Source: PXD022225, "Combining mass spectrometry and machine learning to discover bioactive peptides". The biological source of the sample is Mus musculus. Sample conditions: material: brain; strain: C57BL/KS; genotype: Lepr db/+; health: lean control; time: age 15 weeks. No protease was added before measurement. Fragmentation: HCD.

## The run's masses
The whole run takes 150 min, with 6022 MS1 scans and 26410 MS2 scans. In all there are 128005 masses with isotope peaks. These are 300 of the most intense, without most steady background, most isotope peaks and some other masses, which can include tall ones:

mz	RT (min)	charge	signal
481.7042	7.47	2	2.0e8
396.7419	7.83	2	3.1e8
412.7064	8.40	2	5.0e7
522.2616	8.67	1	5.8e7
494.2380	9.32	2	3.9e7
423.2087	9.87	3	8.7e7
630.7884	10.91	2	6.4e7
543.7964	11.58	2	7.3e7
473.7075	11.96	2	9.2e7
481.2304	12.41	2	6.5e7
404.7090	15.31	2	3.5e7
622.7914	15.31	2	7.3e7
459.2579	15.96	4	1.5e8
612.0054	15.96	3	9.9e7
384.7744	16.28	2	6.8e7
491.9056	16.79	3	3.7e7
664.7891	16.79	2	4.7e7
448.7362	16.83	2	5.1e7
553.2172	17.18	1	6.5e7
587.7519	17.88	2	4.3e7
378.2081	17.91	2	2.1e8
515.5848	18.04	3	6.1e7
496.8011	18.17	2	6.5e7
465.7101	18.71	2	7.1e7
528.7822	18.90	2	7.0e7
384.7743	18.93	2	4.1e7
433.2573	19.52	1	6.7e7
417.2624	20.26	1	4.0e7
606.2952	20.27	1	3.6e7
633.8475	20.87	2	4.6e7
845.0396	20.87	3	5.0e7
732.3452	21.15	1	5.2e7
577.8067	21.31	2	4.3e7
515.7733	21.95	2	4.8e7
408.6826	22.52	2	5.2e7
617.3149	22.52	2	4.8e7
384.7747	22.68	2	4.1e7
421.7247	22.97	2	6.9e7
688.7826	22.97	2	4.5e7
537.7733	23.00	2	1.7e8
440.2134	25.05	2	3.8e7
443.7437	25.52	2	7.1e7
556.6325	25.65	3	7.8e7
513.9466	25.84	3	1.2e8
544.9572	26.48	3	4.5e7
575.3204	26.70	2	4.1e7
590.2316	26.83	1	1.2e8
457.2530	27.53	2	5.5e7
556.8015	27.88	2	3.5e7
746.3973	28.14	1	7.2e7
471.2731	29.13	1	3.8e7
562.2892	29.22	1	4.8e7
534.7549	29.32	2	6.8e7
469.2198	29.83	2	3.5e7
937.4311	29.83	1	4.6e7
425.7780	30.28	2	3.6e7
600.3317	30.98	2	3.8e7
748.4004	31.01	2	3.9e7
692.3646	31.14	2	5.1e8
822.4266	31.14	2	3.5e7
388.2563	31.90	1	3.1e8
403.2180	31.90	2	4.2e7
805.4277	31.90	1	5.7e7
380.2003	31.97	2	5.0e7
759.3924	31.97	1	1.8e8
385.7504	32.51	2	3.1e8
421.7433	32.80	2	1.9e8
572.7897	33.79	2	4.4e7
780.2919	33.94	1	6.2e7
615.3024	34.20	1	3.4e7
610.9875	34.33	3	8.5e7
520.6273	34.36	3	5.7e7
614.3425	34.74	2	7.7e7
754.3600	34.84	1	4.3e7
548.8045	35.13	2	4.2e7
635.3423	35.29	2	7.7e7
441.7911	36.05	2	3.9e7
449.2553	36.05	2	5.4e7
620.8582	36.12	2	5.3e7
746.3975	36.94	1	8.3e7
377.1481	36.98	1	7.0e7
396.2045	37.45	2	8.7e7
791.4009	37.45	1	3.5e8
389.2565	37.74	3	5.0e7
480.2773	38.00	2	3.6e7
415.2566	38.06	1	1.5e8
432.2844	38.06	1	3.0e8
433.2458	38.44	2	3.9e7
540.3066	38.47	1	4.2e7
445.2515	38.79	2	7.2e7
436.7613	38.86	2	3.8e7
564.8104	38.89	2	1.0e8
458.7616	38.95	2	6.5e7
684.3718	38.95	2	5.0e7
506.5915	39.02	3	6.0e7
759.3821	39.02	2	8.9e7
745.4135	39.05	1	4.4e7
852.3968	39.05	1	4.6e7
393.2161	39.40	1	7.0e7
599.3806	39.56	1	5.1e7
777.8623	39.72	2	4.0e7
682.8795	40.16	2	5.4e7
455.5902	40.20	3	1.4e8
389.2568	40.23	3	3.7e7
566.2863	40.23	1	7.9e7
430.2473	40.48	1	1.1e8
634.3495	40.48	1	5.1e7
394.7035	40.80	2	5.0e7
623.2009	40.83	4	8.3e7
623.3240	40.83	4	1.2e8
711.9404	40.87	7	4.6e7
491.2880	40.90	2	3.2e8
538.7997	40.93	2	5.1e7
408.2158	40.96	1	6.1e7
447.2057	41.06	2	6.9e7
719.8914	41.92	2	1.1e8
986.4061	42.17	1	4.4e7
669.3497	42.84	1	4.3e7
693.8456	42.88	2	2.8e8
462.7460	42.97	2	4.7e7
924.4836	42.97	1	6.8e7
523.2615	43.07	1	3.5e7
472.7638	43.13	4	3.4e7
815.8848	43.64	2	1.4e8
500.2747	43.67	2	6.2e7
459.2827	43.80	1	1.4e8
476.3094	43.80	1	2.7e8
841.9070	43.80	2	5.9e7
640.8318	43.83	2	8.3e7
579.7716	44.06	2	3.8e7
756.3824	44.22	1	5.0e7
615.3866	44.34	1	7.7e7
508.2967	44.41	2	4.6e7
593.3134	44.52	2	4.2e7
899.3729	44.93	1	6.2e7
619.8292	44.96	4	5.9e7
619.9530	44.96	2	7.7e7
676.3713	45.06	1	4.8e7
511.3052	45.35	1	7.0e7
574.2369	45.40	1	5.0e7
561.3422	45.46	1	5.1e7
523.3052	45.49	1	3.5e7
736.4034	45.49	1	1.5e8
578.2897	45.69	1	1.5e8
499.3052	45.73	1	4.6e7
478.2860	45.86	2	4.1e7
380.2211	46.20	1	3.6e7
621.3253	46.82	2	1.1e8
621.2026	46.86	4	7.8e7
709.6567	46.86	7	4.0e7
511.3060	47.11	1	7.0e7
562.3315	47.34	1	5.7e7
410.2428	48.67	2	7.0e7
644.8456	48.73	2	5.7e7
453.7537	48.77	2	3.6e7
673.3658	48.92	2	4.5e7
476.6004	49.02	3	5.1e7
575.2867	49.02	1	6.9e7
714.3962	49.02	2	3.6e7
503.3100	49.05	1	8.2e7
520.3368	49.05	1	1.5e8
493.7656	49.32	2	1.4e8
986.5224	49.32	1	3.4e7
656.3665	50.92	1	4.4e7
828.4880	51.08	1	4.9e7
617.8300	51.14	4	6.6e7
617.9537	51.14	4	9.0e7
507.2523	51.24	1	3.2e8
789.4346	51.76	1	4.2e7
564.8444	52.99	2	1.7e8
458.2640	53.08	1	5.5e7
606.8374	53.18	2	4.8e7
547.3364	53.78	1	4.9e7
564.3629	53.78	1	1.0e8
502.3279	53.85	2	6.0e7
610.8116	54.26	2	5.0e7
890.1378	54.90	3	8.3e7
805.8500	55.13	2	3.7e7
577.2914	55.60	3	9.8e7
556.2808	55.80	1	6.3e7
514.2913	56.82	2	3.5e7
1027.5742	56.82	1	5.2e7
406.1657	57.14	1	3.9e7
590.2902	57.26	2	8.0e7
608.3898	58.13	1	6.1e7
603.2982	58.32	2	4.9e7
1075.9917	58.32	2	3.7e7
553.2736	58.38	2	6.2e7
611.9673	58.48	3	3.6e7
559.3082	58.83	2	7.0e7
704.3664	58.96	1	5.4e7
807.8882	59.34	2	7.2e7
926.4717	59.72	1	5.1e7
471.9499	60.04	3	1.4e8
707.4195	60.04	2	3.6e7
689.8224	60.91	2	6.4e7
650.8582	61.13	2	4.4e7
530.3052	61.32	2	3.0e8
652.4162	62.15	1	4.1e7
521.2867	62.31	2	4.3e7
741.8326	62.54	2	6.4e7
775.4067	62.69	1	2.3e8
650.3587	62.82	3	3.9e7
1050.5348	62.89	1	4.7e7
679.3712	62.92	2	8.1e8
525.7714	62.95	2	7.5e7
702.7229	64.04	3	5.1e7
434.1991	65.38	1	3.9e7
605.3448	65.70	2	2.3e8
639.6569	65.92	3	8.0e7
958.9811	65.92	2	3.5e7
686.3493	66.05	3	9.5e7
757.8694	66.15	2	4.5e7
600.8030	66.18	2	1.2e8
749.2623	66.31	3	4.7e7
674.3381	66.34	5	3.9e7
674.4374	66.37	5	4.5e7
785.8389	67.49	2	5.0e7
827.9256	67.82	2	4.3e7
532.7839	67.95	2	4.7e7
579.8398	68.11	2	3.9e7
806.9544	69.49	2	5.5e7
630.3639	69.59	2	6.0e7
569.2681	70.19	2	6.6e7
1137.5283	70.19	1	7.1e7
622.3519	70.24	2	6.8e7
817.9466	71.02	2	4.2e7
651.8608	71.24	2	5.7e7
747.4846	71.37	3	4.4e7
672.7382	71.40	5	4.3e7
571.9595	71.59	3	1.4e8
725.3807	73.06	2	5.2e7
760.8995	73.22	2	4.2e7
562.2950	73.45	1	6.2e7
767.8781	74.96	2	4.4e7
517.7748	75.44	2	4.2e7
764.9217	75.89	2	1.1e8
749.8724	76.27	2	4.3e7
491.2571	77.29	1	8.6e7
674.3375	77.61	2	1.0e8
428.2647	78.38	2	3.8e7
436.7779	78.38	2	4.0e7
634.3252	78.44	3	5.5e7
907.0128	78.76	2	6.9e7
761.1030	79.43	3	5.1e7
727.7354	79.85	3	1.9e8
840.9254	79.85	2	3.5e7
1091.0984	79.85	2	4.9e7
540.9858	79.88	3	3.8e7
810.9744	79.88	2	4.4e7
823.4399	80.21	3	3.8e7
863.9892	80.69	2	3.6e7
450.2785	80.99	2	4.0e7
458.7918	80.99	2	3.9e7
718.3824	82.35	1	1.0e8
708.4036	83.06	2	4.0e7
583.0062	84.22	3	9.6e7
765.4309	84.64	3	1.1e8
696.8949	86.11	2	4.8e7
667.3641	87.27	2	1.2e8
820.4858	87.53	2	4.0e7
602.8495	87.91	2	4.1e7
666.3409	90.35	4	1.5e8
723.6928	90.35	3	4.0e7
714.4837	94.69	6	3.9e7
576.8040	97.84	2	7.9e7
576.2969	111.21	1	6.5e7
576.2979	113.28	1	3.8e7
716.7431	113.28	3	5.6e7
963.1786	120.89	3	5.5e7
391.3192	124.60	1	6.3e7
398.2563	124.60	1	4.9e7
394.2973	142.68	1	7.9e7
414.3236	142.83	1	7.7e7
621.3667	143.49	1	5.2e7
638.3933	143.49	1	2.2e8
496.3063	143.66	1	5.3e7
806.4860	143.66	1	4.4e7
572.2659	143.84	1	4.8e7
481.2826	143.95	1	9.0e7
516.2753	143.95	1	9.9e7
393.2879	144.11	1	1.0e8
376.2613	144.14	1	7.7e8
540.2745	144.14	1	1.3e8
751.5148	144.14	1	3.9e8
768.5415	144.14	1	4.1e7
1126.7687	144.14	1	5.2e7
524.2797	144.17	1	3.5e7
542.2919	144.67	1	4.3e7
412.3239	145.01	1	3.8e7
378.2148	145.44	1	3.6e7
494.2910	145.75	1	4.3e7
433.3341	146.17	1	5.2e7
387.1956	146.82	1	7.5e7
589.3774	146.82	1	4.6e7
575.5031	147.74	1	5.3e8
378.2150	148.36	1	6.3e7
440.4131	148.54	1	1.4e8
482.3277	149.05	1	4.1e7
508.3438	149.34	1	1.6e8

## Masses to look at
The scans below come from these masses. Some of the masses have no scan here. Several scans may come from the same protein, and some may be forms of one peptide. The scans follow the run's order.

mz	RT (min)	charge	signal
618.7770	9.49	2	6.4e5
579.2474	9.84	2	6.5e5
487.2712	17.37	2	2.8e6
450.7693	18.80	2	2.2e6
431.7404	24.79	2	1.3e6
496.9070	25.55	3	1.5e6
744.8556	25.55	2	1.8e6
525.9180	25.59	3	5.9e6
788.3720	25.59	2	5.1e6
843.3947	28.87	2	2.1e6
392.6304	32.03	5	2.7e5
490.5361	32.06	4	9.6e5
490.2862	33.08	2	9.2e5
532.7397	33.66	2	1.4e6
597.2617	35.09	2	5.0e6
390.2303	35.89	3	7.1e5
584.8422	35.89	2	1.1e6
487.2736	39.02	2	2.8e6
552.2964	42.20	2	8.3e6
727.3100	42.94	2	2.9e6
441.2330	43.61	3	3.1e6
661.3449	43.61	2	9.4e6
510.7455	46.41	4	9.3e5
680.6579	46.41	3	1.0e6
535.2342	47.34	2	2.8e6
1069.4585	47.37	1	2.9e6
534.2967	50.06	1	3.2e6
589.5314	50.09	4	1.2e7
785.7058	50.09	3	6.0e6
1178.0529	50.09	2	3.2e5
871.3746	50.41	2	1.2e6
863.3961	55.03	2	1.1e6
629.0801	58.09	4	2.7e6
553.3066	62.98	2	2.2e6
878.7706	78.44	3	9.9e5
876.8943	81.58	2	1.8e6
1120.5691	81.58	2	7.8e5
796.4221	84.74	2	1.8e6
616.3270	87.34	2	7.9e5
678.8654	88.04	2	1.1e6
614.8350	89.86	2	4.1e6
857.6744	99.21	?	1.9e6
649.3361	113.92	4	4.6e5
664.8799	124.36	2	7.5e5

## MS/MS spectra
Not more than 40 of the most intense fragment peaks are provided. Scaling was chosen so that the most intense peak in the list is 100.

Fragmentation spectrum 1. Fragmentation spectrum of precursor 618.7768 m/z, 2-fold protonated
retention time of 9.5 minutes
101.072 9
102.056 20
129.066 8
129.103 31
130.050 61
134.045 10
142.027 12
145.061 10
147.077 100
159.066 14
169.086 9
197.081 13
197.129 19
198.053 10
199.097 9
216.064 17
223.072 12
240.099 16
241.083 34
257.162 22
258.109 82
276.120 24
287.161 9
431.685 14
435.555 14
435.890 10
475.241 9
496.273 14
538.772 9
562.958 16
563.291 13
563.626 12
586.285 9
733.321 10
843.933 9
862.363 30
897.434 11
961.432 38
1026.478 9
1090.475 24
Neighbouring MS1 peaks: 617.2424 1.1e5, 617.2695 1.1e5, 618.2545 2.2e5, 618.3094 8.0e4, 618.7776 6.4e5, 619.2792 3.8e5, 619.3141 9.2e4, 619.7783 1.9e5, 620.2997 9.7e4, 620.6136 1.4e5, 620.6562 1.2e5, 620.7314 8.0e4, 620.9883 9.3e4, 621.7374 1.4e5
Suggested sequence: KEEAQM(+15.99)EVEQ
How sure: 0.99
Source protein: V-type proton ATPase subunit G 2 (Atp6v1g2, Q9WTT4)
Fragment annotation: 101.072 Q immonium, 102.056 E immonium, 129.066 y1-18, 130.050 y1-17, 147.077 y1, 258.109 y2-18, 276.120 y2, 431.685 b7^2, 586.285 b5, 733.321 b6, 862.363 b7, 897.434 b8-64, 961.432 b8, 1026.478 b9-64, 1090.475 b9

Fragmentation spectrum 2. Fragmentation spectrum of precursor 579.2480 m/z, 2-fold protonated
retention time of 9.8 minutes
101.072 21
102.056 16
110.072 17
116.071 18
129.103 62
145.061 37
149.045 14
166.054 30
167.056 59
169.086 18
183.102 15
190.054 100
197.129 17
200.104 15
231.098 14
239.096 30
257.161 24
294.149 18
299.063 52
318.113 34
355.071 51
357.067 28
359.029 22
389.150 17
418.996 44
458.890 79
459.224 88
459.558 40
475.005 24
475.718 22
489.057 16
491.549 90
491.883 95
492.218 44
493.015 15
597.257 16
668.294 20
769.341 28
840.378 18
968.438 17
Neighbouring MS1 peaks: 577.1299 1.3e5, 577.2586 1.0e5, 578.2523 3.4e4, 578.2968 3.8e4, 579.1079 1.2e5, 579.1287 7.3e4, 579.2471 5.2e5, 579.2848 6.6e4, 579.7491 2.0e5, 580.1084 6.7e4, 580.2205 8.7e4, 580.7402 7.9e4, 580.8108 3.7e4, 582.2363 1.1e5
Suggested sequence: no confident match

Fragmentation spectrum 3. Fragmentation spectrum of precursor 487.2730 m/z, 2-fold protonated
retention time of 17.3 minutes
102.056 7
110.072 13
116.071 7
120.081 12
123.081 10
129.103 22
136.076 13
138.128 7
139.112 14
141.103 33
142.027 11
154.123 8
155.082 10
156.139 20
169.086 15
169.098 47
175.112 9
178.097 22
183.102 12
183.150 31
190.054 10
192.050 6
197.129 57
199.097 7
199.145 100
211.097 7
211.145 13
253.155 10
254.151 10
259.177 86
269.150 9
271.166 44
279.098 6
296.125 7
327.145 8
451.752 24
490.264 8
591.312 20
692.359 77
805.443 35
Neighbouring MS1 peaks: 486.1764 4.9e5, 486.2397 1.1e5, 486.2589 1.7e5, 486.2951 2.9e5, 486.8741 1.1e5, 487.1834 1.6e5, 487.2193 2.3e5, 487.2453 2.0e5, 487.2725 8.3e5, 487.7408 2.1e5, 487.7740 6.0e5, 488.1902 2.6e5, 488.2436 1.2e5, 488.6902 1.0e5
Suggested sequence: APITTSRVE
How sure: 0.99
Source protein: Synaptotagmin-4 (Syt4, P40749)
Fragment annotation: 102.056 E immonium, 141.103 a2, 169.098 b2, 451.752 y8^2, 490.264 y4, 591.312 y5, 692.359 y6, 805.443 y7

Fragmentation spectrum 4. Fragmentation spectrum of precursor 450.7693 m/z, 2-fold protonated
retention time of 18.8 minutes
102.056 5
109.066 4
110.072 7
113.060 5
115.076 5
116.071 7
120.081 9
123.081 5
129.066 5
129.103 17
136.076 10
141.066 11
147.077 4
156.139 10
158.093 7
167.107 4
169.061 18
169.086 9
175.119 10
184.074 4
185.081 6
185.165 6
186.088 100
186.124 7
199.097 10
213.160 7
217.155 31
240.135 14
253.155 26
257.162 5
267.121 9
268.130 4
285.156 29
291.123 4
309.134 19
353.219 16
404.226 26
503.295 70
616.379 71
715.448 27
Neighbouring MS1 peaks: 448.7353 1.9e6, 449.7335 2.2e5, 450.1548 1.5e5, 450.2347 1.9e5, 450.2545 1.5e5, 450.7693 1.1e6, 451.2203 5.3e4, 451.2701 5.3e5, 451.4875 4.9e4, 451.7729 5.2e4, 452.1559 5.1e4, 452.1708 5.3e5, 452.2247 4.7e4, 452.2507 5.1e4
Suggested sequence: ANVLVTQR
How sure: 0.99
Source protein: DAZ-associated protein 2 (Dazap2, Q9DCP9)
Fragment annotation: 158.093 a2, 169.061 b2-17, 175.119 y1, 185.165 internal VL-28, 186.088 b2, 213.160 internal VL, 257.162 a3, 268.130 b3-17, 285.156 b3, 404.226 y3, 503.295 y4, 616.379 y5, 715.448 y6

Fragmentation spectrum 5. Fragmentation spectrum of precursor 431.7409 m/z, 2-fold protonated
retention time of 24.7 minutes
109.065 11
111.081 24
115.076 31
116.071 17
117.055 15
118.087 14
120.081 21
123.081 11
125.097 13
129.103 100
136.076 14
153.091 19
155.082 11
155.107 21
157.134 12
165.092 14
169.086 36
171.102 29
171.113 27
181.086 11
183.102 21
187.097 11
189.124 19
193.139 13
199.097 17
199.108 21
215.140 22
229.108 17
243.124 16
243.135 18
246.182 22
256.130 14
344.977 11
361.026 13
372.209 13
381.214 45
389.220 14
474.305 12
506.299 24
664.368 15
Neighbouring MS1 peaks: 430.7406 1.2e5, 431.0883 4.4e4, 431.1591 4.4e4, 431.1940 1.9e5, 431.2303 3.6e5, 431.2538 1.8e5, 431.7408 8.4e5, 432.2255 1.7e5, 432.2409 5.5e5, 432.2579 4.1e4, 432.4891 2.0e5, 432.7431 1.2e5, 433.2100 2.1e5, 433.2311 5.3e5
Suggested sequence: TPGTPYKV
How sure: 0.99
Source protein: Myelin-associated neurite-outgrowth inhibitor (Fam168b, Q80XQ8)
Fragment annotation: 118.087 y1, 136.076 Y immonium, 171.113 a2, 199.108 b2, 246.182 y2, 256.130 b3, 372.209 y7-18^2, 381.214 y7^2, 389.220 internal PYK, 506.299 y4, 664.368 y6

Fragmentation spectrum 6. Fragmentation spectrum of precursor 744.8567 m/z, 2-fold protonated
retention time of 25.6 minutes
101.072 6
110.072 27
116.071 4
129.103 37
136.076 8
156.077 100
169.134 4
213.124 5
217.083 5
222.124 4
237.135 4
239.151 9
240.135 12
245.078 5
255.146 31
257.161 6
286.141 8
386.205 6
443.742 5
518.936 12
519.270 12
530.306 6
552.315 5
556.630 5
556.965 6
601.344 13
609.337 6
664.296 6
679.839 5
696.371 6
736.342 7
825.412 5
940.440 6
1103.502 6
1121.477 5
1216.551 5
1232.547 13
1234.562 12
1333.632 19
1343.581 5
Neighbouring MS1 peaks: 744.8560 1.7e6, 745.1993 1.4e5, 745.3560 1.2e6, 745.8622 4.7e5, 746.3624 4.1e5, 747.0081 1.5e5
Suggested sequence: KQEYDESGPSIVH
How sure: 0.99
Source protein: Actin, cytoplasmic 2 (Actg1, P63260) (or a close relative)
Fragment annotation: 101.072 Q immonium, 110.072 H immonium, 136.076 Y immonium, 156.077 y1, 217.083 internal ES, 237.135 y2-18, 239.151 b2-18, 240.135 b2-17, 245.078 internal DE, 255.146 y2, 257.161 b2, 386.205 b3, 552.315 y5, 609.337 y6, 664.296 b5, 696.371 y7, 736.342 prec-17^2, 825.412 y8, 940.440 y9, 1103.502 y10, 1121.477 b10, 1216.551 b11-18, 1232.547 y11, 1234.562 b11, 1333.632 b12, 1343.581 y12-17

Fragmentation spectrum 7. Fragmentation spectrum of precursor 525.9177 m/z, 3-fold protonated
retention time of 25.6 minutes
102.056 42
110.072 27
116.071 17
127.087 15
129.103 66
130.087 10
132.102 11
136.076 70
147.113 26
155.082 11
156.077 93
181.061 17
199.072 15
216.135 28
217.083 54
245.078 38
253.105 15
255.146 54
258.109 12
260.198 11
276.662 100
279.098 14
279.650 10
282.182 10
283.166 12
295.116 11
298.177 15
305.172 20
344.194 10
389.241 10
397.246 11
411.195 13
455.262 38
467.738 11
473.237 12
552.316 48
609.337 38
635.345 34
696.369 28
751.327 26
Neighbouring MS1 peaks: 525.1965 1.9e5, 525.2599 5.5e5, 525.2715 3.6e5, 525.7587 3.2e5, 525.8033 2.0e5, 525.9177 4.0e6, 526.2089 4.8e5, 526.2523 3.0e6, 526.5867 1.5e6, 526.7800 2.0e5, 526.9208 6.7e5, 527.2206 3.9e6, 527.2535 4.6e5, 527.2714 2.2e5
Relative to scan 6, the neutral mass is about 87.03 Da heavier. Shared peaks include scan 6's y1, y2, y5, y6 and y7. Shifted by that mass: scan 6's b2 to 344.194 (b3 here), b3 to 473.237 (b4 here), b5 to 751.327 (b6 here).
Suggested sequence: SKQEYDESGPSIVH
How sure: 0.99
Source protein: Actin, cytoplasmic 2 (Actg1, P63260) (or a close relative)
Fragment annotation: 102.056 E immonium, 110.072 H immonium, 127.087 internal GP-28, 136.076 Y immonium, 155.082 internal GP, 156.077 y1, 199.072 internal ES-18, 216.135 b2, 217.083 internal ES, 245.078 internal DE, 255.146 y2, 258.109 internal QE, 276.662 y5^2, 279.098 internal YD, 298.177 internal PSI, 305.172 y6^2, 344.194 b3, 397.246 internal PSIV, 455.262 y4, 473.237 b4, 552.316 y5, 609.337 y6, 696.369 y7, 751.327 b6

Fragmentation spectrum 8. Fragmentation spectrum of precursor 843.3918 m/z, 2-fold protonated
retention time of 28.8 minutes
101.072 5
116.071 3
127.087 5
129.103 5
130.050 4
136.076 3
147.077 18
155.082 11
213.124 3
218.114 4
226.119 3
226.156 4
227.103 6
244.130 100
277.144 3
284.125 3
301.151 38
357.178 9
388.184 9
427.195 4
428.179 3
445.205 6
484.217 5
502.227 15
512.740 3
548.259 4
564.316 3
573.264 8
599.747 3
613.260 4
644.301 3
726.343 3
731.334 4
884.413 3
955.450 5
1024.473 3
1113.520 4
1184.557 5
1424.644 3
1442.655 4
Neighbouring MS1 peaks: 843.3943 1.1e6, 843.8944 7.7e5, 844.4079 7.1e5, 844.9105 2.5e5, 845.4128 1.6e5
Suggested sequence: LPGGTDNASAASAAGGSGPQ
How sure: 0.99
Source protein: Neuronal pentraxin receptor (Nptxr, Q99J85)
Fragment annotation: 101.072 Q immonium, 127.087 internal PG-28, 130.050 y1-17, 147.077 y1, 155.082 internal PG, 226.119 y2-18, 227.103 y2-17, 244.130 y2, 284.125 y3-17, 301.151 y3, 388.184 y4, 427.195 y5-18, 428.179 y5-17, 445.205 y5, 484.217 y6-18, 502.227 y6, 573.264 y7, 644.301 y8, 726.343 b8, 731.334 y9, 884.413 b10, 955.450 b11, 1024.473 b12-18, 1113.520 b13, 1184.557 b14, 1424.644 b18-18, 1442.655 b18

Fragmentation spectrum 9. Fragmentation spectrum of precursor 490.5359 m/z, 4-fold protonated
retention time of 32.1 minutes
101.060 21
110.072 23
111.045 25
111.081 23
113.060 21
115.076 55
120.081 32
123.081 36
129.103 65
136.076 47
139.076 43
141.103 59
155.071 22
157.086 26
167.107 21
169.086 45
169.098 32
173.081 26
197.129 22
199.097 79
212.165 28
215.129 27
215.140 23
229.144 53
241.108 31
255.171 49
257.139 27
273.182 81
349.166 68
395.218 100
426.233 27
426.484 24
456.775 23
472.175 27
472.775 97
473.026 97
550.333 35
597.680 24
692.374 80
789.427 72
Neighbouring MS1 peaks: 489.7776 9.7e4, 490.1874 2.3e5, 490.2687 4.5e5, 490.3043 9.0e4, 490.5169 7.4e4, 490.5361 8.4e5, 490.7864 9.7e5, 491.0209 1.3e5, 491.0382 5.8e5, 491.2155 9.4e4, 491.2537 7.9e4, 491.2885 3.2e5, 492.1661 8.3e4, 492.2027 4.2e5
Suggested sequence: APSTM(+15.99)KIKIIAPPERKY
How sure: 0.90
Source protein: Actin, cytoplasmic 2 (Actg1, P63260) (or a close relative)
Fragment annotation: 136.076 Y immonium, 141.103 a2, 169.098 b2, 395.218 y6^2, 472.775 y16^4, 473.026 y16^4 iso1, 550.333 b10^2, 597.680 y15^3, 692.374 y5, 789.427 y6

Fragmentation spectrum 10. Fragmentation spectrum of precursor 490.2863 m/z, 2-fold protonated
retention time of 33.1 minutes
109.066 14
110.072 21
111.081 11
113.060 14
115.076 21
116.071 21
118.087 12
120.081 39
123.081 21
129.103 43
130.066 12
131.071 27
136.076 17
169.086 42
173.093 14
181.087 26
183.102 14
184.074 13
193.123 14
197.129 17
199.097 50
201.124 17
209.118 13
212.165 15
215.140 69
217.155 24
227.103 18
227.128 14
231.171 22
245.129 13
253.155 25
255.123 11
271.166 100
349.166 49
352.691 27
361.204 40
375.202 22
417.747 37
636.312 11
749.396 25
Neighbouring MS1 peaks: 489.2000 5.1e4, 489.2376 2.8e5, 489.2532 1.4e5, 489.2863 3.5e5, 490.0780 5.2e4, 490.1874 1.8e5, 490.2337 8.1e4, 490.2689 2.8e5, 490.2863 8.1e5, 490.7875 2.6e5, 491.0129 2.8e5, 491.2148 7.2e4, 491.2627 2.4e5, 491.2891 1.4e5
Suggested sequence: unassigned

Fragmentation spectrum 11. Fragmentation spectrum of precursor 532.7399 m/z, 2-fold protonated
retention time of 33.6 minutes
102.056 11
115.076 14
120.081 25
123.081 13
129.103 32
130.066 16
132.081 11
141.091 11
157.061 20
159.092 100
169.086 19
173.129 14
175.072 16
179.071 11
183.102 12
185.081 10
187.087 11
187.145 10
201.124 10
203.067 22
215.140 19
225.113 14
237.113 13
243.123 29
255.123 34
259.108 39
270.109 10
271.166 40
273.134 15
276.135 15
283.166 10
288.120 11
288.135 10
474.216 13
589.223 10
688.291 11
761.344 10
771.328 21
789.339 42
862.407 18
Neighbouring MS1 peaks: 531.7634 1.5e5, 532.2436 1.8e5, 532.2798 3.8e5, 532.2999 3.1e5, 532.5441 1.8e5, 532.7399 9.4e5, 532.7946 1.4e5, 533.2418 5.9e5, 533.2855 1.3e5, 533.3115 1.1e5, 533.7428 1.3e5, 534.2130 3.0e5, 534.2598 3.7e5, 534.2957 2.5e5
Suggested sequence: SDDDRVTWA
How sure: 0.99
Source protein: Neuroendocrine convertase 1 (Pcsk1, P63239)
Fragment annotation: 159.092 W immonium, 175.072 a2, 203.067 b2, 276.135 y2, 589.223 b5, 688.291 b6, 761.344 a7, 771.328 b7-18, 789.339 b7, 862.407 y7

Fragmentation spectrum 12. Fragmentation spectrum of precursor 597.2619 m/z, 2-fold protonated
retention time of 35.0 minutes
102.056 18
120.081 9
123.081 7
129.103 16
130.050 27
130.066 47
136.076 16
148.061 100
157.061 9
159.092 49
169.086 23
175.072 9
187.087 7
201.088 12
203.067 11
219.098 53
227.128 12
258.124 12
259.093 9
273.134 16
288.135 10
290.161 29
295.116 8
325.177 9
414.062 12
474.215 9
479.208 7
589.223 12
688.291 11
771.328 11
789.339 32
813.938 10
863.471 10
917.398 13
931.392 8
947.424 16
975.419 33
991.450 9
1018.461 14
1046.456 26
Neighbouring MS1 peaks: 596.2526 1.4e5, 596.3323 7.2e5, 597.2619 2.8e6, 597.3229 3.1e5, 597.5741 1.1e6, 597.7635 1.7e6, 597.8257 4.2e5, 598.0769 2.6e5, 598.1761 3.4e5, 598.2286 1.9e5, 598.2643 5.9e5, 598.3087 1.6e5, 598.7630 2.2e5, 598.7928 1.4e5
Compared with scan 11, the neutral mass is about 129.04 Da heavier. The peaks in common include scan 11's b2, b5, b6 and b7. Shifted by that mass: scan 11's y7 to 991.450 (y8 here).
Suggested sequence: SDDDRVTWAE
How sure: 0.98
Source protein: Neuroendocrine convertase 1 (Pcsk1, P63239)
Fragment annotation: 102.056 E immonium, 130.050 y1-18, 148.061 y1, 159.092 W immonium, 175.072 a2, 201.088 y2-18, 203.067 b2, 219.098 y2, 258.124 internal WA, 288.135 internal TW, 295.116 b5^2, 479.208 b8-18^2, 589.223 b5, 688.291 b6, 771.328 b7-18, 789.339 b7, 947.424 a8, 975.419 b8, 991.450 y8, 1018.461 a9, 1046.456 b9

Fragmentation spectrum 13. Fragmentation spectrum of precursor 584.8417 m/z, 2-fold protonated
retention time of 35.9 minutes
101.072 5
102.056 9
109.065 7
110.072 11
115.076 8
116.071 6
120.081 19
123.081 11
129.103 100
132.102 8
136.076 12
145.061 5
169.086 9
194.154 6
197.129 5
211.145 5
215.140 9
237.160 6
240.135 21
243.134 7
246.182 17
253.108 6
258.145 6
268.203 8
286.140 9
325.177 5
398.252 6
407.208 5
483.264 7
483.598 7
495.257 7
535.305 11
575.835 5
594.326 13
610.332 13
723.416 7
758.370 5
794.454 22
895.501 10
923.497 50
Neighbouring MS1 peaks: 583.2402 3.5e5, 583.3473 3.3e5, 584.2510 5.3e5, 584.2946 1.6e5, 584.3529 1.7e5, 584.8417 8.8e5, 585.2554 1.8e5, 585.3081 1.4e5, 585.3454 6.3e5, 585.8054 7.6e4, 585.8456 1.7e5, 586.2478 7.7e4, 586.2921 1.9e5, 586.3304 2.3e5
Suggested sequence: GALRPDLAEKV
How sure: 0.95
Source protein: 5'(3')-deoxyribonucleotidase, cytosolic type (Nt5c, Q9JM14)
Fragment annotation: 101.072 a2, 102.056 E immonium, 246.182 y2, 398.252 b4, 575.835 prec-18^2, 610.332 b6, 723.416 b7, 794.454 b8, 895.501 a9, 923.497 b9

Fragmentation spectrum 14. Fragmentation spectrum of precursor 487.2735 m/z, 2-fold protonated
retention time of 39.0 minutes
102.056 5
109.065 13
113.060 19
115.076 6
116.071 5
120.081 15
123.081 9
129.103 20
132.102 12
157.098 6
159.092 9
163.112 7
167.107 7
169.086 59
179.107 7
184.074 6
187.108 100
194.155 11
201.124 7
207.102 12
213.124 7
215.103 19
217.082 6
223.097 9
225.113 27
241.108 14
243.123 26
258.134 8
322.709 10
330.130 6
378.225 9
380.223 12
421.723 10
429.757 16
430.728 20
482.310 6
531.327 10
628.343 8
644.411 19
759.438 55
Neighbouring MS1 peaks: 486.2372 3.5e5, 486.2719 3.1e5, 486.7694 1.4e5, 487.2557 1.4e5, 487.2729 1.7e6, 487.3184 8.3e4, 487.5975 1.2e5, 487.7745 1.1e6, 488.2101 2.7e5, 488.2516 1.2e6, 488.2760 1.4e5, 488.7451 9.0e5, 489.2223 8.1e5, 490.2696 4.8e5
Suggested sequence: DVDIRKDL
How sure: 0.99
Source protein: Actin, cytoplasmic 2 (Actg1, P63260) (or a close relative)
Fragment annotation: 132.102 y1, 187.108 a2, 215.103 b2, 322.709 y5^2, 330.130 b3, 380.223 y6^2, 421.723 b7^2, 429.757 y7^2, 531.327 y4, 644.411 y5, 759.438 y6

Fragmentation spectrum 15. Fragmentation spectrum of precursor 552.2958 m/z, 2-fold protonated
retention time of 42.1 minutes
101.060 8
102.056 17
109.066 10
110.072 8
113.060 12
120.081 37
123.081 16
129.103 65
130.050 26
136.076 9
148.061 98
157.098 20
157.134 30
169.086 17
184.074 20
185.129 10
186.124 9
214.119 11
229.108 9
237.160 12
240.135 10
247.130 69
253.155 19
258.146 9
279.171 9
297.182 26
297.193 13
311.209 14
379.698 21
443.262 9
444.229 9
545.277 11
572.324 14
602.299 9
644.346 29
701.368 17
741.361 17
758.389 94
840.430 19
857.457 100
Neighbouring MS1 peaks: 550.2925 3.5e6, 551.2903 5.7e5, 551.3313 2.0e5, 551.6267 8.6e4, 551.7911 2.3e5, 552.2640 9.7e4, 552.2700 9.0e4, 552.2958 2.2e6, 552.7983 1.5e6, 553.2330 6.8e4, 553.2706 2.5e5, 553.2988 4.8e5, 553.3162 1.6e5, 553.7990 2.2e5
Suggested sequence: GVEKMVNVVE
How sure: 0.99
Source protein: Neuroendocrine convertase 1 (Pcsk1, P63239)
Fragment annotation: 102.056 E immonium, 129.103 a2, 130.050 y1-18, 148.061 y1, 157.098 b2, 186.124 internal VN-28, 214.119 internal VN, 247.130 y2, 258.146 a3, 379.698 b7^2, 444.229 internal MVNV, 545.277 b5, 644.346 b6, 741.361 b7-17, 758.389 b7, 840.430 b8-17, 857.457 b8

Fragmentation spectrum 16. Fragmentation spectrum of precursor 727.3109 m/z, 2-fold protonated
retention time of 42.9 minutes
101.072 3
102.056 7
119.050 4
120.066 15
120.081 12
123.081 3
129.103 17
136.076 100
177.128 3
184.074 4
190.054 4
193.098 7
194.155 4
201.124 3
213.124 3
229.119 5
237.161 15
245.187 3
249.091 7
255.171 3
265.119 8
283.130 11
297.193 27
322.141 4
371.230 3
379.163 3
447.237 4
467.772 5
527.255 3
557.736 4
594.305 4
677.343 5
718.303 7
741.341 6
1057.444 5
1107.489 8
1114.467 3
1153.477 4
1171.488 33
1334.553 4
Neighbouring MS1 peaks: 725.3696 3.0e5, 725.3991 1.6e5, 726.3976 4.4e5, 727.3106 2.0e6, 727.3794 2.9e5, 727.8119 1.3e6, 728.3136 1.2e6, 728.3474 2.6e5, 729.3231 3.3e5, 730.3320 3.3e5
Suggested sequence: KGNFFM(+15.99)GGSDGGYT
How sure: 0.99
Source protein: DAZ-associated protein 2 (Dazap2, Q9DCP9)
Fragment annotation: 102.056 y1-18, 120.066 y1, 120.081 F immonium, 136.076 Y immonium, 265.119 y2-18, 283.130 y2, 322.141 y3-18, 379.163 y4-18, 447.237 b4, 557.736 b11^2, 594.305 b5, 677.343 b6-64, 718.303 prec-18^2, 741.341 b6, 1057.444 b10, 1107.489 b12-64, 1114.467 b11, 1153.477 b12-18, 1171.488 b12, 1334.553 b13

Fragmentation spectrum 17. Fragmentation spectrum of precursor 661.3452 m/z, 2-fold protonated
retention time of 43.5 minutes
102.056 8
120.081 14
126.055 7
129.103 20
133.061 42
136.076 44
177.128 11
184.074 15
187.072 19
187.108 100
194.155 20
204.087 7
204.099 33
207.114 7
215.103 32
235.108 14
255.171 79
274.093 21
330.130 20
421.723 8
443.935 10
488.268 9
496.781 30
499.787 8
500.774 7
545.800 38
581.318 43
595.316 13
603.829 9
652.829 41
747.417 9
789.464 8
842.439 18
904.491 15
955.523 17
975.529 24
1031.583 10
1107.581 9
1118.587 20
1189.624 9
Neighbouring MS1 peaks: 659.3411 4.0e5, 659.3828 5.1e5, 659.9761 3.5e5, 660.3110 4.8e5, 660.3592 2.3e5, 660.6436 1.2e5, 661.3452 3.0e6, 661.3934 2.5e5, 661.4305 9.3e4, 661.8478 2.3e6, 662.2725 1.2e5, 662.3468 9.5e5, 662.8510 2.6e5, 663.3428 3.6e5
Against scan 14, the neutral mass is about 348.14 Da heavier. Recurring here: that scan's b2, b3 and b7^2. Moved by the same mass, divided by the ion's charge: that scan's y5^2 to 496.781 (y8^2 here), y6 to 1107.581 (y9 here), y7^2 to 603.829 (y10^2 here).
Suggested sequence: DVDIRKDLYAN
How sure: 0.99
Source protein: Actin, cytoplasmic 2 (Actg1, P63260) (or a close relative)
Fragment annotation: 133.061 y1, 136.076 Y immonium, 187.072 y2-17, 187.108 a2, 204.099 y2, 207.114 internal YA-28, 215.103 b2, 235.108 internal YA, 330.130 b3, 421.723 b7^2, 488.268 y8-17^2, 496.781 y8^2, 595.316 b10^2, 603.829 y10^2, 652.829 prec-17^2, 842.439 b7, 955.523 b8, 975.529 y8-17, 1107.581 y9, 1118.587 b9, 1189.624 b10

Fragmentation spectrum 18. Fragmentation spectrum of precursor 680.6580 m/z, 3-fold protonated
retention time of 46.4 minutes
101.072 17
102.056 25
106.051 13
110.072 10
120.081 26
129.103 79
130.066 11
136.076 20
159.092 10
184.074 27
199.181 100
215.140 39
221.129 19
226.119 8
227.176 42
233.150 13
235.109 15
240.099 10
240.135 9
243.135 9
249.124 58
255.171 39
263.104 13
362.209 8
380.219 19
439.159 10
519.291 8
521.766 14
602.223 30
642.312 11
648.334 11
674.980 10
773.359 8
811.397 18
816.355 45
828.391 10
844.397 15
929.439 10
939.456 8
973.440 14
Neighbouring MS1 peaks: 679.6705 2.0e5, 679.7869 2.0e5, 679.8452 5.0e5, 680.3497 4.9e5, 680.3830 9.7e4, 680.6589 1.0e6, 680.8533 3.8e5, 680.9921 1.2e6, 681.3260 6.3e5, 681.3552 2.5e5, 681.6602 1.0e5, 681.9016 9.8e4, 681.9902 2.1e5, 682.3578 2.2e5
Suggested sequence: DDRVTWAEQQYEKERS
How sure: 0.99
Source protein: Neuroendocrine convertase 1 (Pcsk1, P63239)
Fragment annotation: 101.072 Q immonium, 102.056 E immonium, 106.051 y1, 136.076 Y immonium, 159.092 W immonium, 235.109 b4-17^2, 519.291 y4, 642.312 y15^3, 648.334 y5, 674.980 prec-17^3, 773.359 b6, 811.397 y6, 844.397 b7, 939.456 y7, 973.440 b8

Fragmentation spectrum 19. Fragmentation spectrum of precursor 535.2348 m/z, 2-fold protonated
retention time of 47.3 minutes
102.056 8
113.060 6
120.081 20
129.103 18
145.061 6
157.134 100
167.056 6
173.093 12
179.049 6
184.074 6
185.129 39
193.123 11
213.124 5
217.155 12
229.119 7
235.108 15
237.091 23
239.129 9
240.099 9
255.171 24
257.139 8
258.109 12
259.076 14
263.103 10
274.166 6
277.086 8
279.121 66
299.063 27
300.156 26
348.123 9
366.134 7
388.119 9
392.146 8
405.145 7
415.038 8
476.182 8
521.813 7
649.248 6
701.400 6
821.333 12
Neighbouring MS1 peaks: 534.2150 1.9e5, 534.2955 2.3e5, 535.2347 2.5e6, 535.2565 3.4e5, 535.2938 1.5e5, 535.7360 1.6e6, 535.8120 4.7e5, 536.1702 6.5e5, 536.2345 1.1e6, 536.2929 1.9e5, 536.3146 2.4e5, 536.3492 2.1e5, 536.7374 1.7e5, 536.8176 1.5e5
Suggested sequence: ALDFEQEM(+15.99)A
How sure: 0.95
Source protein: Actin, cytoplasmic 2 (Actg1, P63260) (or a close relative)
Fragment annotation: 102.056 E immonium, 120.081 F immonium, 157.134 a2, 173.093 y2-64, 185.129 b2, 237.091 y2, 300.156 b3, 348.123 y3-18, 366.134 y3, 392.146 internal DFE, 405.145 internal QEM(+15.99), 476.182 y4-18, 821.333 y7-64

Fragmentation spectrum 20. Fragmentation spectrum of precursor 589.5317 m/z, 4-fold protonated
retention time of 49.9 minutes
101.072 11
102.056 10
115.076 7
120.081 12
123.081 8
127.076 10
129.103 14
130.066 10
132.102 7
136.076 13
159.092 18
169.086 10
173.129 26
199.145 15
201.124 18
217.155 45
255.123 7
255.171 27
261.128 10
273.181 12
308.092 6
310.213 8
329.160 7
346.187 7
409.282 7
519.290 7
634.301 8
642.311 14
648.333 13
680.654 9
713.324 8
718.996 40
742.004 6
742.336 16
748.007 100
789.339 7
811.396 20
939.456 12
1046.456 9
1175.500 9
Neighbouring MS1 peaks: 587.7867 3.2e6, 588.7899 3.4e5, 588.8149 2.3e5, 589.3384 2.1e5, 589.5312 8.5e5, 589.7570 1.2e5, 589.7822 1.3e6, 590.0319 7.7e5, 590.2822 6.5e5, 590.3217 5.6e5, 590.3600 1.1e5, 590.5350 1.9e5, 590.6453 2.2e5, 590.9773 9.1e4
Against scan 18, the neutral mass is about 315.15 Da heavier. Shared peaks include scan 18's y4, y5, y6, y7 and y15^3.
Suggested sequence: LSDDDRVTWAEQQYEKERS
How sure: 0.99
Source protein: Neuroendocrine convertase 1 (Pcsk1, P63239)
Fragment annotation: 101.072 Q immonium, 102.056 E immonium, 136.076 Y immonium, 159.092 W immonium, 173.129 a2, 201.124 b2, 519.290 y4, 634.301 y10^2, 642.311 y15^3, 648.333 y5, 680.654 y16^3, 718.996 y17^3, 748.007 y18^3, 811.396 y6, 939.456 y7

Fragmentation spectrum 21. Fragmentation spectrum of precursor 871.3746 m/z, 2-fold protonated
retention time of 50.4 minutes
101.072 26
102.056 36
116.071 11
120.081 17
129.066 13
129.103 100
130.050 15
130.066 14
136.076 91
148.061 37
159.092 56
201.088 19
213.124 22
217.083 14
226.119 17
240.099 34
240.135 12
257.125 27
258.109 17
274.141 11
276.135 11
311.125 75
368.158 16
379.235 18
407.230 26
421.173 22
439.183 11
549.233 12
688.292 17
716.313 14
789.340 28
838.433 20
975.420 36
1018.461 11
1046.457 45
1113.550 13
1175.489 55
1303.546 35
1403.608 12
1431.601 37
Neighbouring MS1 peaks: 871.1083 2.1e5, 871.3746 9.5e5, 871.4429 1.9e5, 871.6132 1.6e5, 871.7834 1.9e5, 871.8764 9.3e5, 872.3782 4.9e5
Relative to scan 12, the neutral mass is about 548.23 Da heavier. Shared peaks include that scan's b6, b7, b8, b9 and y1.
Suggested sequence: SDDDRVTWAEQQYE
How sure: 0.99
Source protein: Neuroendocrine convertase 1 (Pcsk1, P63239)
Fragment annotation: 101.072 Q immonium, 102.056 E immonium, 130.050 y1-18, 136.076 Y immonium, 148.061 y1, 159.092 W immonium, 201.088 internal AE, 240.099 internal EQ-18, 257.125 internal QQ, 258.109 internal EQ, 311.125 y2, 421.173 y3-18, 439.183 y3, 549.233 y4-18, 688.292 b6, 716.313 b12^2, 789.340 b7, 975.420 b8, 1018.461 a9, 1046.457 b9, 1175.489 b10

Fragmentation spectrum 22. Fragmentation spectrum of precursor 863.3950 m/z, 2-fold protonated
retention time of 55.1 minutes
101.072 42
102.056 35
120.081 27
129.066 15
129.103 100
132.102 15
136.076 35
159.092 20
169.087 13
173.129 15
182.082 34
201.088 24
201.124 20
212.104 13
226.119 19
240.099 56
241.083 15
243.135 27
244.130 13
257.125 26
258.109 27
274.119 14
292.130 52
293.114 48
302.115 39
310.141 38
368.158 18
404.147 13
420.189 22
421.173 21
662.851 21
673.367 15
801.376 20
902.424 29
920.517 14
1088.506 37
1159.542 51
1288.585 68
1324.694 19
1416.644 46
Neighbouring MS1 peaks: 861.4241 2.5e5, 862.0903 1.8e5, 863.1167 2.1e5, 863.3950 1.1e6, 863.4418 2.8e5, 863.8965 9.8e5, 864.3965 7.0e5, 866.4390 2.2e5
Suggested sequence: LSDDDRVTWAEQQY
How sure: 0.99
Source protein: Neuroendocrine convertase 1 (Pcsk1, P63239)
Fragment annotation: 101.072 Q immonium, 102.056 E immonium, 136.076 Y immonium, 159.092 W immonium, 173.129 a2, 182.082 y1, 201.088 internal AE, 201.124 b2, 240.099 internal EQ-18, 257.125 internal QQ, 258.109 internal EQ, 292.130 y2-18, 293.114 y2-17, 310.141 y2, 420.189 y3-18, 421.173 y3-17, 801.376 b7, 902.424 b8, 1088.506 b9, 1159.542 b10, 1288.585 b11, 1416.644 b12

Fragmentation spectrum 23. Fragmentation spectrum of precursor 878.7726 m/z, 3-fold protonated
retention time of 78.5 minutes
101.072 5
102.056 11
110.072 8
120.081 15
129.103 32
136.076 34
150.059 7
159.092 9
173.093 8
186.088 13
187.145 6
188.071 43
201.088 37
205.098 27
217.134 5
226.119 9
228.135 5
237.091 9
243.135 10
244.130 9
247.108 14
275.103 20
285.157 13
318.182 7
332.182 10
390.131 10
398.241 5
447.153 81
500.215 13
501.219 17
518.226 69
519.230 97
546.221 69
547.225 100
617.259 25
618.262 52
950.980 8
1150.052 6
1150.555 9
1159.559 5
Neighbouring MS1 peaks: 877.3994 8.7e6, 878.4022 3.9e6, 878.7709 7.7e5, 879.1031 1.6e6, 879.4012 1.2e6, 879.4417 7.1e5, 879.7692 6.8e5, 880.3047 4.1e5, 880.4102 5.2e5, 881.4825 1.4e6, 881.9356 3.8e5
Suggested sequence: ANVLVTQRKGNFFM(+15.99)GGSDGGYTIW
How sure: 0.60
Source protein: DAZ-associated protein 2 (Dazap2, Q9DCP9), if the peptide is right
Fragment annotation: 101.072 Q immonium, 120.081 F immonium, 136.076 Y immonium, 159.092 W immonium, 186.088 b2, 205.098 y1, 285.157 b3, 318.182 y2, 398.241 b4, 1150.052 b22-18^2, 1150.555 b22-17^2

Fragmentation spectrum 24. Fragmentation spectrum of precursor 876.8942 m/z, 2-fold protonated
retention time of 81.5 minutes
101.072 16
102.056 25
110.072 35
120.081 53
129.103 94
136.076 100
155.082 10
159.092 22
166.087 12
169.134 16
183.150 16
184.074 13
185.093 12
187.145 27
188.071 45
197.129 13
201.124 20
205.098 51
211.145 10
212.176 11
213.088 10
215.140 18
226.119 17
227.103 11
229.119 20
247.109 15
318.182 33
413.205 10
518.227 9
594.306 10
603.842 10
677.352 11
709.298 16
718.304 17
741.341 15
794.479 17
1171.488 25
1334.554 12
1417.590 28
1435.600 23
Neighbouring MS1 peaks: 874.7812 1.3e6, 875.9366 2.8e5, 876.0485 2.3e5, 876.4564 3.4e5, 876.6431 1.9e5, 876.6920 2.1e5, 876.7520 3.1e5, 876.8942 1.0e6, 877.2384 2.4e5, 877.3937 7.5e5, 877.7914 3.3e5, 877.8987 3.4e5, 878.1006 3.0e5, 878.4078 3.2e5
Compared with scan 16, this peptide measures about 299.17 Da heavier. The peaks in common include that scan's b5, b6, b12 and b13.
Suggested sequence: KGNFFM(+15.99)GGSDGGYTIW
How sure: 0.90
Source protein: DAZ-associated protein 2 (Dazap2, Q9DCP9)
Fragment annotation: 120.081 F immonium, 136.076 Y immonium, 159.092 W immonium, 187.145 internal TI-28, 197.129 internal TI-18, 205.098 y1, 215.140 internal TI, 318.182 y2, 594.306 b5, 709.298 b14-18^2, 718.304 b14^2, 741.341 b6, 1171.488 b12, 1334.554 b13, 1417.590 b14-18, 1435.600 b14

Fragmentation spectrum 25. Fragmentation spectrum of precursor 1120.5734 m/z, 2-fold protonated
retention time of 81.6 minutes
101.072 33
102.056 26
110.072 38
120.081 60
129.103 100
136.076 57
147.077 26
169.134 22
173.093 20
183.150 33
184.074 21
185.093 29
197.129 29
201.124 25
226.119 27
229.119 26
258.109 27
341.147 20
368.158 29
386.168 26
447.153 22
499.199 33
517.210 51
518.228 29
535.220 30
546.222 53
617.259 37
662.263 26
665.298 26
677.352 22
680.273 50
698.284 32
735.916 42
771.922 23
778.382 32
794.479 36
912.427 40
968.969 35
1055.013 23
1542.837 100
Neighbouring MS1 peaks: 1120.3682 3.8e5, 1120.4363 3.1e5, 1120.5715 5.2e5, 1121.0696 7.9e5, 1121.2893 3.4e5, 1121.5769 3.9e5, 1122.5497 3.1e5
Suggested sequence: SGGTTMYPGIADRMQKEITAL
How sure: 0.90
Source protein: Actin, cytoplasmic 2 (Actg1, P63260) (or a close relative)
Fragment annotation: 101.072 Q immonium, 102.056 E immonium, 136.076 Y immonium, 184.074 b3-18, 386.168 b5-18, 517.210 b6-18, 535.220 b6, 680.273 b7-18, 698.284 b7, 771.922 y14^2, 912.427 b17^2, 968.969 b18^2, 1055.013 b20^2, 1542.837 y14

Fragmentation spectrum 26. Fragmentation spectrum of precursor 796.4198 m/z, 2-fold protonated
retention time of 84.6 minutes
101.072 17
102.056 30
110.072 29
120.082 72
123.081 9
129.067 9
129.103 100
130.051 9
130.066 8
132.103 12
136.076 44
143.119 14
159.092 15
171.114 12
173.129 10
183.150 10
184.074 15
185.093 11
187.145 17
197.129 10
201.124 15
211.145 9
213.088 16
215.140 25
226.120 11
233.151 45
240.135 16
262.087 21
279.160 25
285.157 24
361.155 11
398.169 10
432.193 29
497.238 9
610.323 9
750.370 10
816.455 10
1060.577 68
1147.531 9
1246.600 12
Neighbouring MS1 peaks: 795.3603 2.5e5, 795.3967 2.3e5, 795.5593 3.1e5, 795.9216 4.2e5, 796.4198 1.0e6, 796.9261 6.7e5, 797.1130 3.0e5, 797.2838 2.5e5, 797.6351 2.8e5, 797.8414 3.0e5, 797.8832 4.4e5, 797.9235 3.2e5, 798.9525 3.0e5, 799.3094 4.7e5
Suggested sequence: EKSYELPDGQVITI
How sure: 0.90
Source protein: Actin, cytoplasmic 2 (Actg1, P63260) (or a close relative)
Fragment annotation: 101.072 Q immonium, 102.056 a1, 132.103 y1, 136.076 Y immonium, 215.140 y2-18, 233.151 y2, 240.135 b2-18, 285.157 internal GQV, 398.169 internal PDGQ, 497.238 internal PDGQV, 610.323 internal PDGQVI, 750.370 b6, 1147.531 b10, 1246.600 b11

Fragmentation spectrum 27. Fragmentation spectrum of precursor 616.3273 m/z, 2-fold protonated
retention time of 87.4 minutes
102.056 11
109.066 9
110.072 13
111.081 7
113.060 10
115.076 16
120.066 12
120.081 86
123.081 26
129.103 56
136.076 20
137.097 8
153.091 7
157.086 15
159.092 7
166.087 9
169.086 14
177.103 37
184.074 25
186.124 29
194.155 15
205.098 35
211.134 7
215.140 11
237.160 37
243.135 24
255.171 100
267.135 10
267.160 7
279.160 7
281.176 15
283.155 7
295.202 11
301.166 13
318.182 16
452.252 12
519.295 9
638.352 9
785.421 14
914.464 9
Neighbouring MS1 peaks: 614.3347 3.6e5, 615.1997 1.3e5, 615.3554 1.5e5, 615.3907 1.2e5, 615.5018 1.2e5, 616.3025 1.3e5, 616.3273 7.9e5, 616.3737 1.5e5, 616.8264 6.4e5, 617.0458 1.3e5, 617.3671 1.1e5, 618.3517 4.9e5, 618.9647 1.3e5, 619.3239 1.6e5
Suggested sequence: GFLEFSVGKFT
How sure: 0.99
Source protein: Transmembrane 7 superfamily member 3 (Tm7sf3, Q9CRG1)
Fragment annotation: 102.056 y1-18, 120.066 y1, 120.081 F immonium, 177.103 a2, 205.098 b2, 267.135 y2, 267.160 y5-18^2, 318.182 b3, 452.252 y4, 638.352 y6, 785.421 y7, 914.464 y8

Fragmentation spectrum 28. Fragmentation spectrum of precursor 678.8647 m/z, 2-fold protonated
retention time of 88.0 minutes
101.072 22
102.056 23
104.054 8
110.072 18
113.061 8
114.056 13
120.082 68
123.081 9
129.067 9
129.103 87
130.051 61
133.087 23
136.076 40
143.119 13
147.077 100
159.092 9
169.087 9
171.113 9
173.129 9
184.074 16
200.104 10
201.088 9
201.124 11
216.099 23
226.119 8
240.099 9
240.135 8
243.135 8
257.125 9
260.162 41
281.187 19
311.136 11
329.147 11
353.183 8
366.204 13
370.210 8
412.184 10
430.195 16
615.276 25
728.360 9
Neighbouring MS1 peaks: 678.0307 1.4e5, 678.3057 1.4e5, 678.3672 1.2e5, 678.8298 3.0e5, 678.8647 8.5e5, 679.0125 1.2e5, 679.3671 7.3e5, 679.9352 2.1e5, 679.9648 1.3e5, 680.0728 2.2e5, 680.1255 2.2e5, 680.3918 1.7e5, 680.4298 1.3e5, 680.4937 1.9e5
Suggested sequence: (+42.01)-ASQTQGIQQLLQ
How sure: 0.99
Source protein: V-type proton ATPase subunit G 2 (Atp6v1g2, Q9WTT4)
Fragment annotation: 101.072 Q immonium, 114.056 b1, 129.067 y1-18, 130.051 y1-17, 147.077 y1, 201.088 b2, 243.135 y2-17, 260.162 y2, 311.136 b3-18, 329.147 b3, 370.210 internal IQQ, 412.184 b4-18, 430.195 b4, 615.276 b6, 728.360 b7

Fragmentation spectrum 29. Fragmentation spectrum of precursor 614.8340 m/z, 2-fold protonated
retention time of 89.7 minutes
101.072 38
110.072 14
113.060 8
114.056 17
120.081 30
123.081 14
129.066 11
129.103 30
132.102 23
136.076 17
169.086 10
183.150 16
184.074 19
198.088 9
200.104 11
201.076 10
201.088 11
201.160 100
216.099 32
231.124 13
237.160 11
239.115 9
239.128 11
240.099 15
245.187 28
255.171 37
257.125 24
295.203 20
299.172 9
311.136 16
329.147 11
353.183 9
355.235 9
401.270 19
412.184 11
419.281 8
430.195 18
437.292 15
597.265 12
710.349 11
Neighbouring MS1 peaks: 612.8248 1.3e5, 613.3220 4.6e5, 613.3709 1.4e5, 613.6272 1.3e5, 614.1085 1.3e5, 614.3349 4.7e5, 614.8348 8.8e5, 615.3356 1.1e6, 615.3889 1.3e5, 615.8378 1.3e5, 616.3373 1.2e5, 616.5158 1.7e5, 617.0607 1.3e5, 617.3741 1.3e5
Compared with scan 28, this peptide measures about 128.06 Da lighter. Recurring here: that scan's b1, b2, b3 and b4. Moved by the same mass: scan 28's y2 to 132.102 (y1 here).
Suggested sequence: (+42.01)-ASQTQGIQQLL
How sure: 0.99
Source protein: V-type proton ATPase subunit G 2 (Atp6v1g2, Q9WTT4)
Fragment annotation: 101.072 Q immonium, 114.056 b1, 132.102 y1, 201.088 b2, 245.187 y2, 299.172 internal QGI, 311.136 b3-18, 329.147 b3, 355.235 y3-18, 412.184 b4-18, 430.195 b4, 597.265 b6-18, 710.349 b7-18

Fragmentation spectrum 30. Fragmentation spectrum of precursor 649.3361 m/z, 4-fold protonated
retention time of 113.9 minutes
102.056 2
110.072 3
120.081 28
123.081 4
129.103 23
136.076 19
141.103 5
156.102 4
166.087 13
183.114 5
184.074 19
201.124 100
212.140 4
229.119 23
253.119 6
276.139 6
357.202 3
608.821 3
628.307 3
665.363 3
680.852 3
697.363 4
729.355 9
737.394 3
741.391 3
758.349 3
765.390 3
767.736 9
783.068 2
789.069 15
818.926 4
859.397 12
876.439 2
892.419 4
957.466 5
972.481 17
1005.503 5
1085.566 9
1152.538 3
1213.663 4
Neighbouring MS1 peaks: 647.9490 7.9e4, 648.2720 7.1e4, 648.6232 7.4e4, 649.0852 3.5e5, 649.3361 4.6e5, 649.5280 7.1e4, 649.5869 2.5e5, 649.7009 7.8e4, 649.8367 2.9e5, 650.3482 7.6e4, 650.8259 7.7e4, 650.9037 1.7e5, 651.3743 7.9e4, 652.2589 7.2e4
Suggested sequence: AGRDLTDYLM(+15.99)KILTERGYNFTT
How sure: 0.60
Source protein: Beta-actin-like protein 2 (Actbl2, Q8BFZ3), if the peptide is right
Fragment annotation: 102.056 y1-18, 120.081 F immonium, 136.076 Y immonium, 697.363 b12^2, 729.355 b7, 892.419 b8, 1005.503 b9, 1152.538 b10

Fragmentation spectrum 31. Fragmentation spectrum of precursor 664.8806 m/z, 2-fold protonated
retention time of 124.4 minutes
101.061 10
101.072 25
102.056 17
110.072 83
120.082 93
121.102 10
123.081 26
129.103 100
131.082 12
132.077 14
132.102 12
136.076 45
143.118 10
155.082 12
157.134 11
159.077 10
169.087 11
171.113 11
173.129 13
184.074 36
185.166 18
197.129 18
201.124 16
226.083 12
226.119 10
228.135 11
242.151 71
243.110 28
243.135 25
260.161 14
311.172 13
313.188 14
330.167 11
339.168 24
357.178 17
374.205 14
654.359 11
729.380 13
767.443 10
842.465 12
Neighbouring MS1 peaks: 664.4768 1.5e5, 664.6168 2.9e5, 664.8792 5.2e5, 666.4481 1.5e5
Suggested sequence: AGIASLTDLLNQL
How sure: 0.99
Source protein: Nipped-B-like protein (Nipbl, Q6KCD5)
Fragment annotation: 101.072 a2, 132.102 y1, 242.151 b3, 243.135 y2-17, 260.161 y2, 313.188 b4, 330.167 internal LTD, 357.178 y3-17, 374.205 y3, 729.380 b8, 842.465 b9

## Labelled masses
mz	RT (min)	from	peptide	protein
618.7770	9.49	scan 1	KEEAQM(+15.99)EVEQ	Atp6v1g2
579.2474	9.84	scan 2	unknown	-
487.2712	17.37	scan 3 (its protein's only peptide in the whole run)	APITTSRVE	Syt4 (rests on one peptide)
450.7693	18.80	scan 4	ANVLVTQR	Dazap2
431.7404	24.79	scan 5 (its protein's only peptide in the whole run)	TPGTPYKV	Fam168b (rests on one peptide)
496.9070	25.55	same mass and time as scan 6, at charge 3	KQEYDESGPSIVH	Actg1 (or a close relative)
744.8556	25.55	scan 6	KQEYDESGPSIVH	Actg1 (or a close relative)
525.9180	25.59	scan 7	SKQEYDESGPSIVH	Actg1 (or a close relative)
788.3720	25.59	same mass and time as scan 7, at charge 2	SKQEYDESGPSIVH	Actg1 (or a close relative)
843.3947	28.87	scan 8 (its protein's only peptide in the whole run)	LPGGTDNASAASAAGGSGPQ	Nptxr (rests on one peptide)
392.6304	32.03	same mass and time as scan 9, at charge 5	APSTM(+15.99)KIKIIAPPERKY	Actg1 (or a close relative)
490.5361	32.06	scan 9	APSTM(+15.99)KIKIIAPPERKY	Actg1 (or a close relative)
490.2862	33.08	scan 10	unknown	-
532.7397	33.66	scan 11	SDDDRVTWA	Pcsk1
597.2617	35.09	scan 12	SDDDRVTWAE	Pcsk1
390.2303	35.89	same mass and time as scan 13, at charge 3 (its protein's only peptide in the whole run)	GALRPDLAEKV	Nt5c (rests on one peptide)
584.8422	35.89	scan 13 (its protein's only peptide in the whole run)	GALRPDLAEKV	Nt5c (rests on one peptide)
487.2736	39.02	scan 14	DVDIRKDL	Actg1 (or a close relative)
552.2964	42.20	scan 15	GVEKMVNVVE	Pcsk1
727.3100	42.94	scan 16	KGNFFM(+15.99)GGSDGGYT	Dazap2
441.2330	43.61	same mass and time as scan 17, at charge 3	DVDIRKDLYAN	Actg1 (or a close relative)
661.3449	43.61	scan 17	DVDIRKDLYAN	Actg1 (or a close relative)
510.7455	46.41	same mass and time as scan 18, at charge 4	DDRVTWAEQQYEKERS	Pcsk1
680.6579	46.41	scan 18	DDRVTWAEQQYEKERS	Pcsk1
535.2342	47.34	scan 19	ALDFEQEM(+15.99)A	Actg1 (or a close relative)
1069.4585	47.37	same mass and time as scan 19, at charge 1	ALDFEQEM(+15.99)A	Actg1 (or a close relative)
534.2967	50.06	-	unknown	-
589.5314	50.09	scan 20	LSDDDRVTWAEQQYEKERS	Pcsk1
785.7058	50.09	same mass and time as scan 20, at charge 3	LSDDDRVTWAEQQYEKERS	Pcsk1
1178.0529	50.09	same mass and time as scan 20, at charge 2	LSDDDRVTWAEQQYEKERS	Pcsk1
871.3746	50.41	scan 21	SDDDRVTWAEQQYE	Pcsk1
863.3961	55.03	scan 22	LSDDDRVTWAEQQY	Pcsk1
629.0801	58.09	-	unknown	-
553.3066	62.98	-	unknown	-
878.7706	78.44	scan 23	ANVLVTQRKGNFFM(+15.99)GGSDGGYTIW (uncertain)	Dazap2, if the peptide is right
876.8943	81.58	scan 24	KGNFFM(+15.99)GGSDGGYTIW	Dazap2
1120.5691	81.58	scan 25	SGGTTMYPGIADRMQKEITAL	Actg1 (or a close relative)
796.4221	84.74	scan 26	EKSYELPDGQVITI	Actg1 (or a close relative)
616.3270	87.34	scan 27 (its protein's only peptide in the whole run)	GFLEFSVGKFT	Tm7sf3 (rests on one peptide)
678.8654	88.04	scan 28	(+42.01)-ASQTQGIQQLLQ	Atp6v1g2
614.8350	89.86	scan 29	(+42.01)-ASQTQGIQQLL	Atp6v1g2
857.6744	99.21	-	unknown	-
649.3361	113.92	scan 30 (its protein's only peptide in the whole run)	AGRDLTDYLM(+15.99)KILTERGYNFTT (uncertain)	Actbl2, if the peptide is right (rests on one peptide)
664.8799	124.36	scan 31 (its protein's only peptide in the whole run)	AGIASLTDLLNQL	Nipbl (rests on one peptide)

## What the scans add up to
- Scans 1, 28 and 29: 3 peptides of V-type proton ATPase subunit G 2 (Atp6v1g2, Q9WTT4). These scans cover residues 2-13 and 37-46 of its 118 residues.
- Scans 4, 16 and 24: 3 peptides of DAZ-associated protein 2 (Dazap2, Q9DCP9). These scans cover residues 145-168 of its 168 residues. Scan 23 may belong here too.
- Scans 6, 7, 9, 14, 17, 19, 25 and 26: 8 peptides of Actin, cytoplasmic 2 (Actg1, P63260). These scans cover residues 220-228, 237-250, 286-296, 300-337 and 358-371 of its 375 residues. Each could also come from a close relative.
- Scans 11, 12, 15, 18, 20, 21 and 22: 7 peptides of Neuroendocrine convertase 1 (Pcsk1, P63239). These scans cover residues 90-108 and 619-628 of its 753 residues.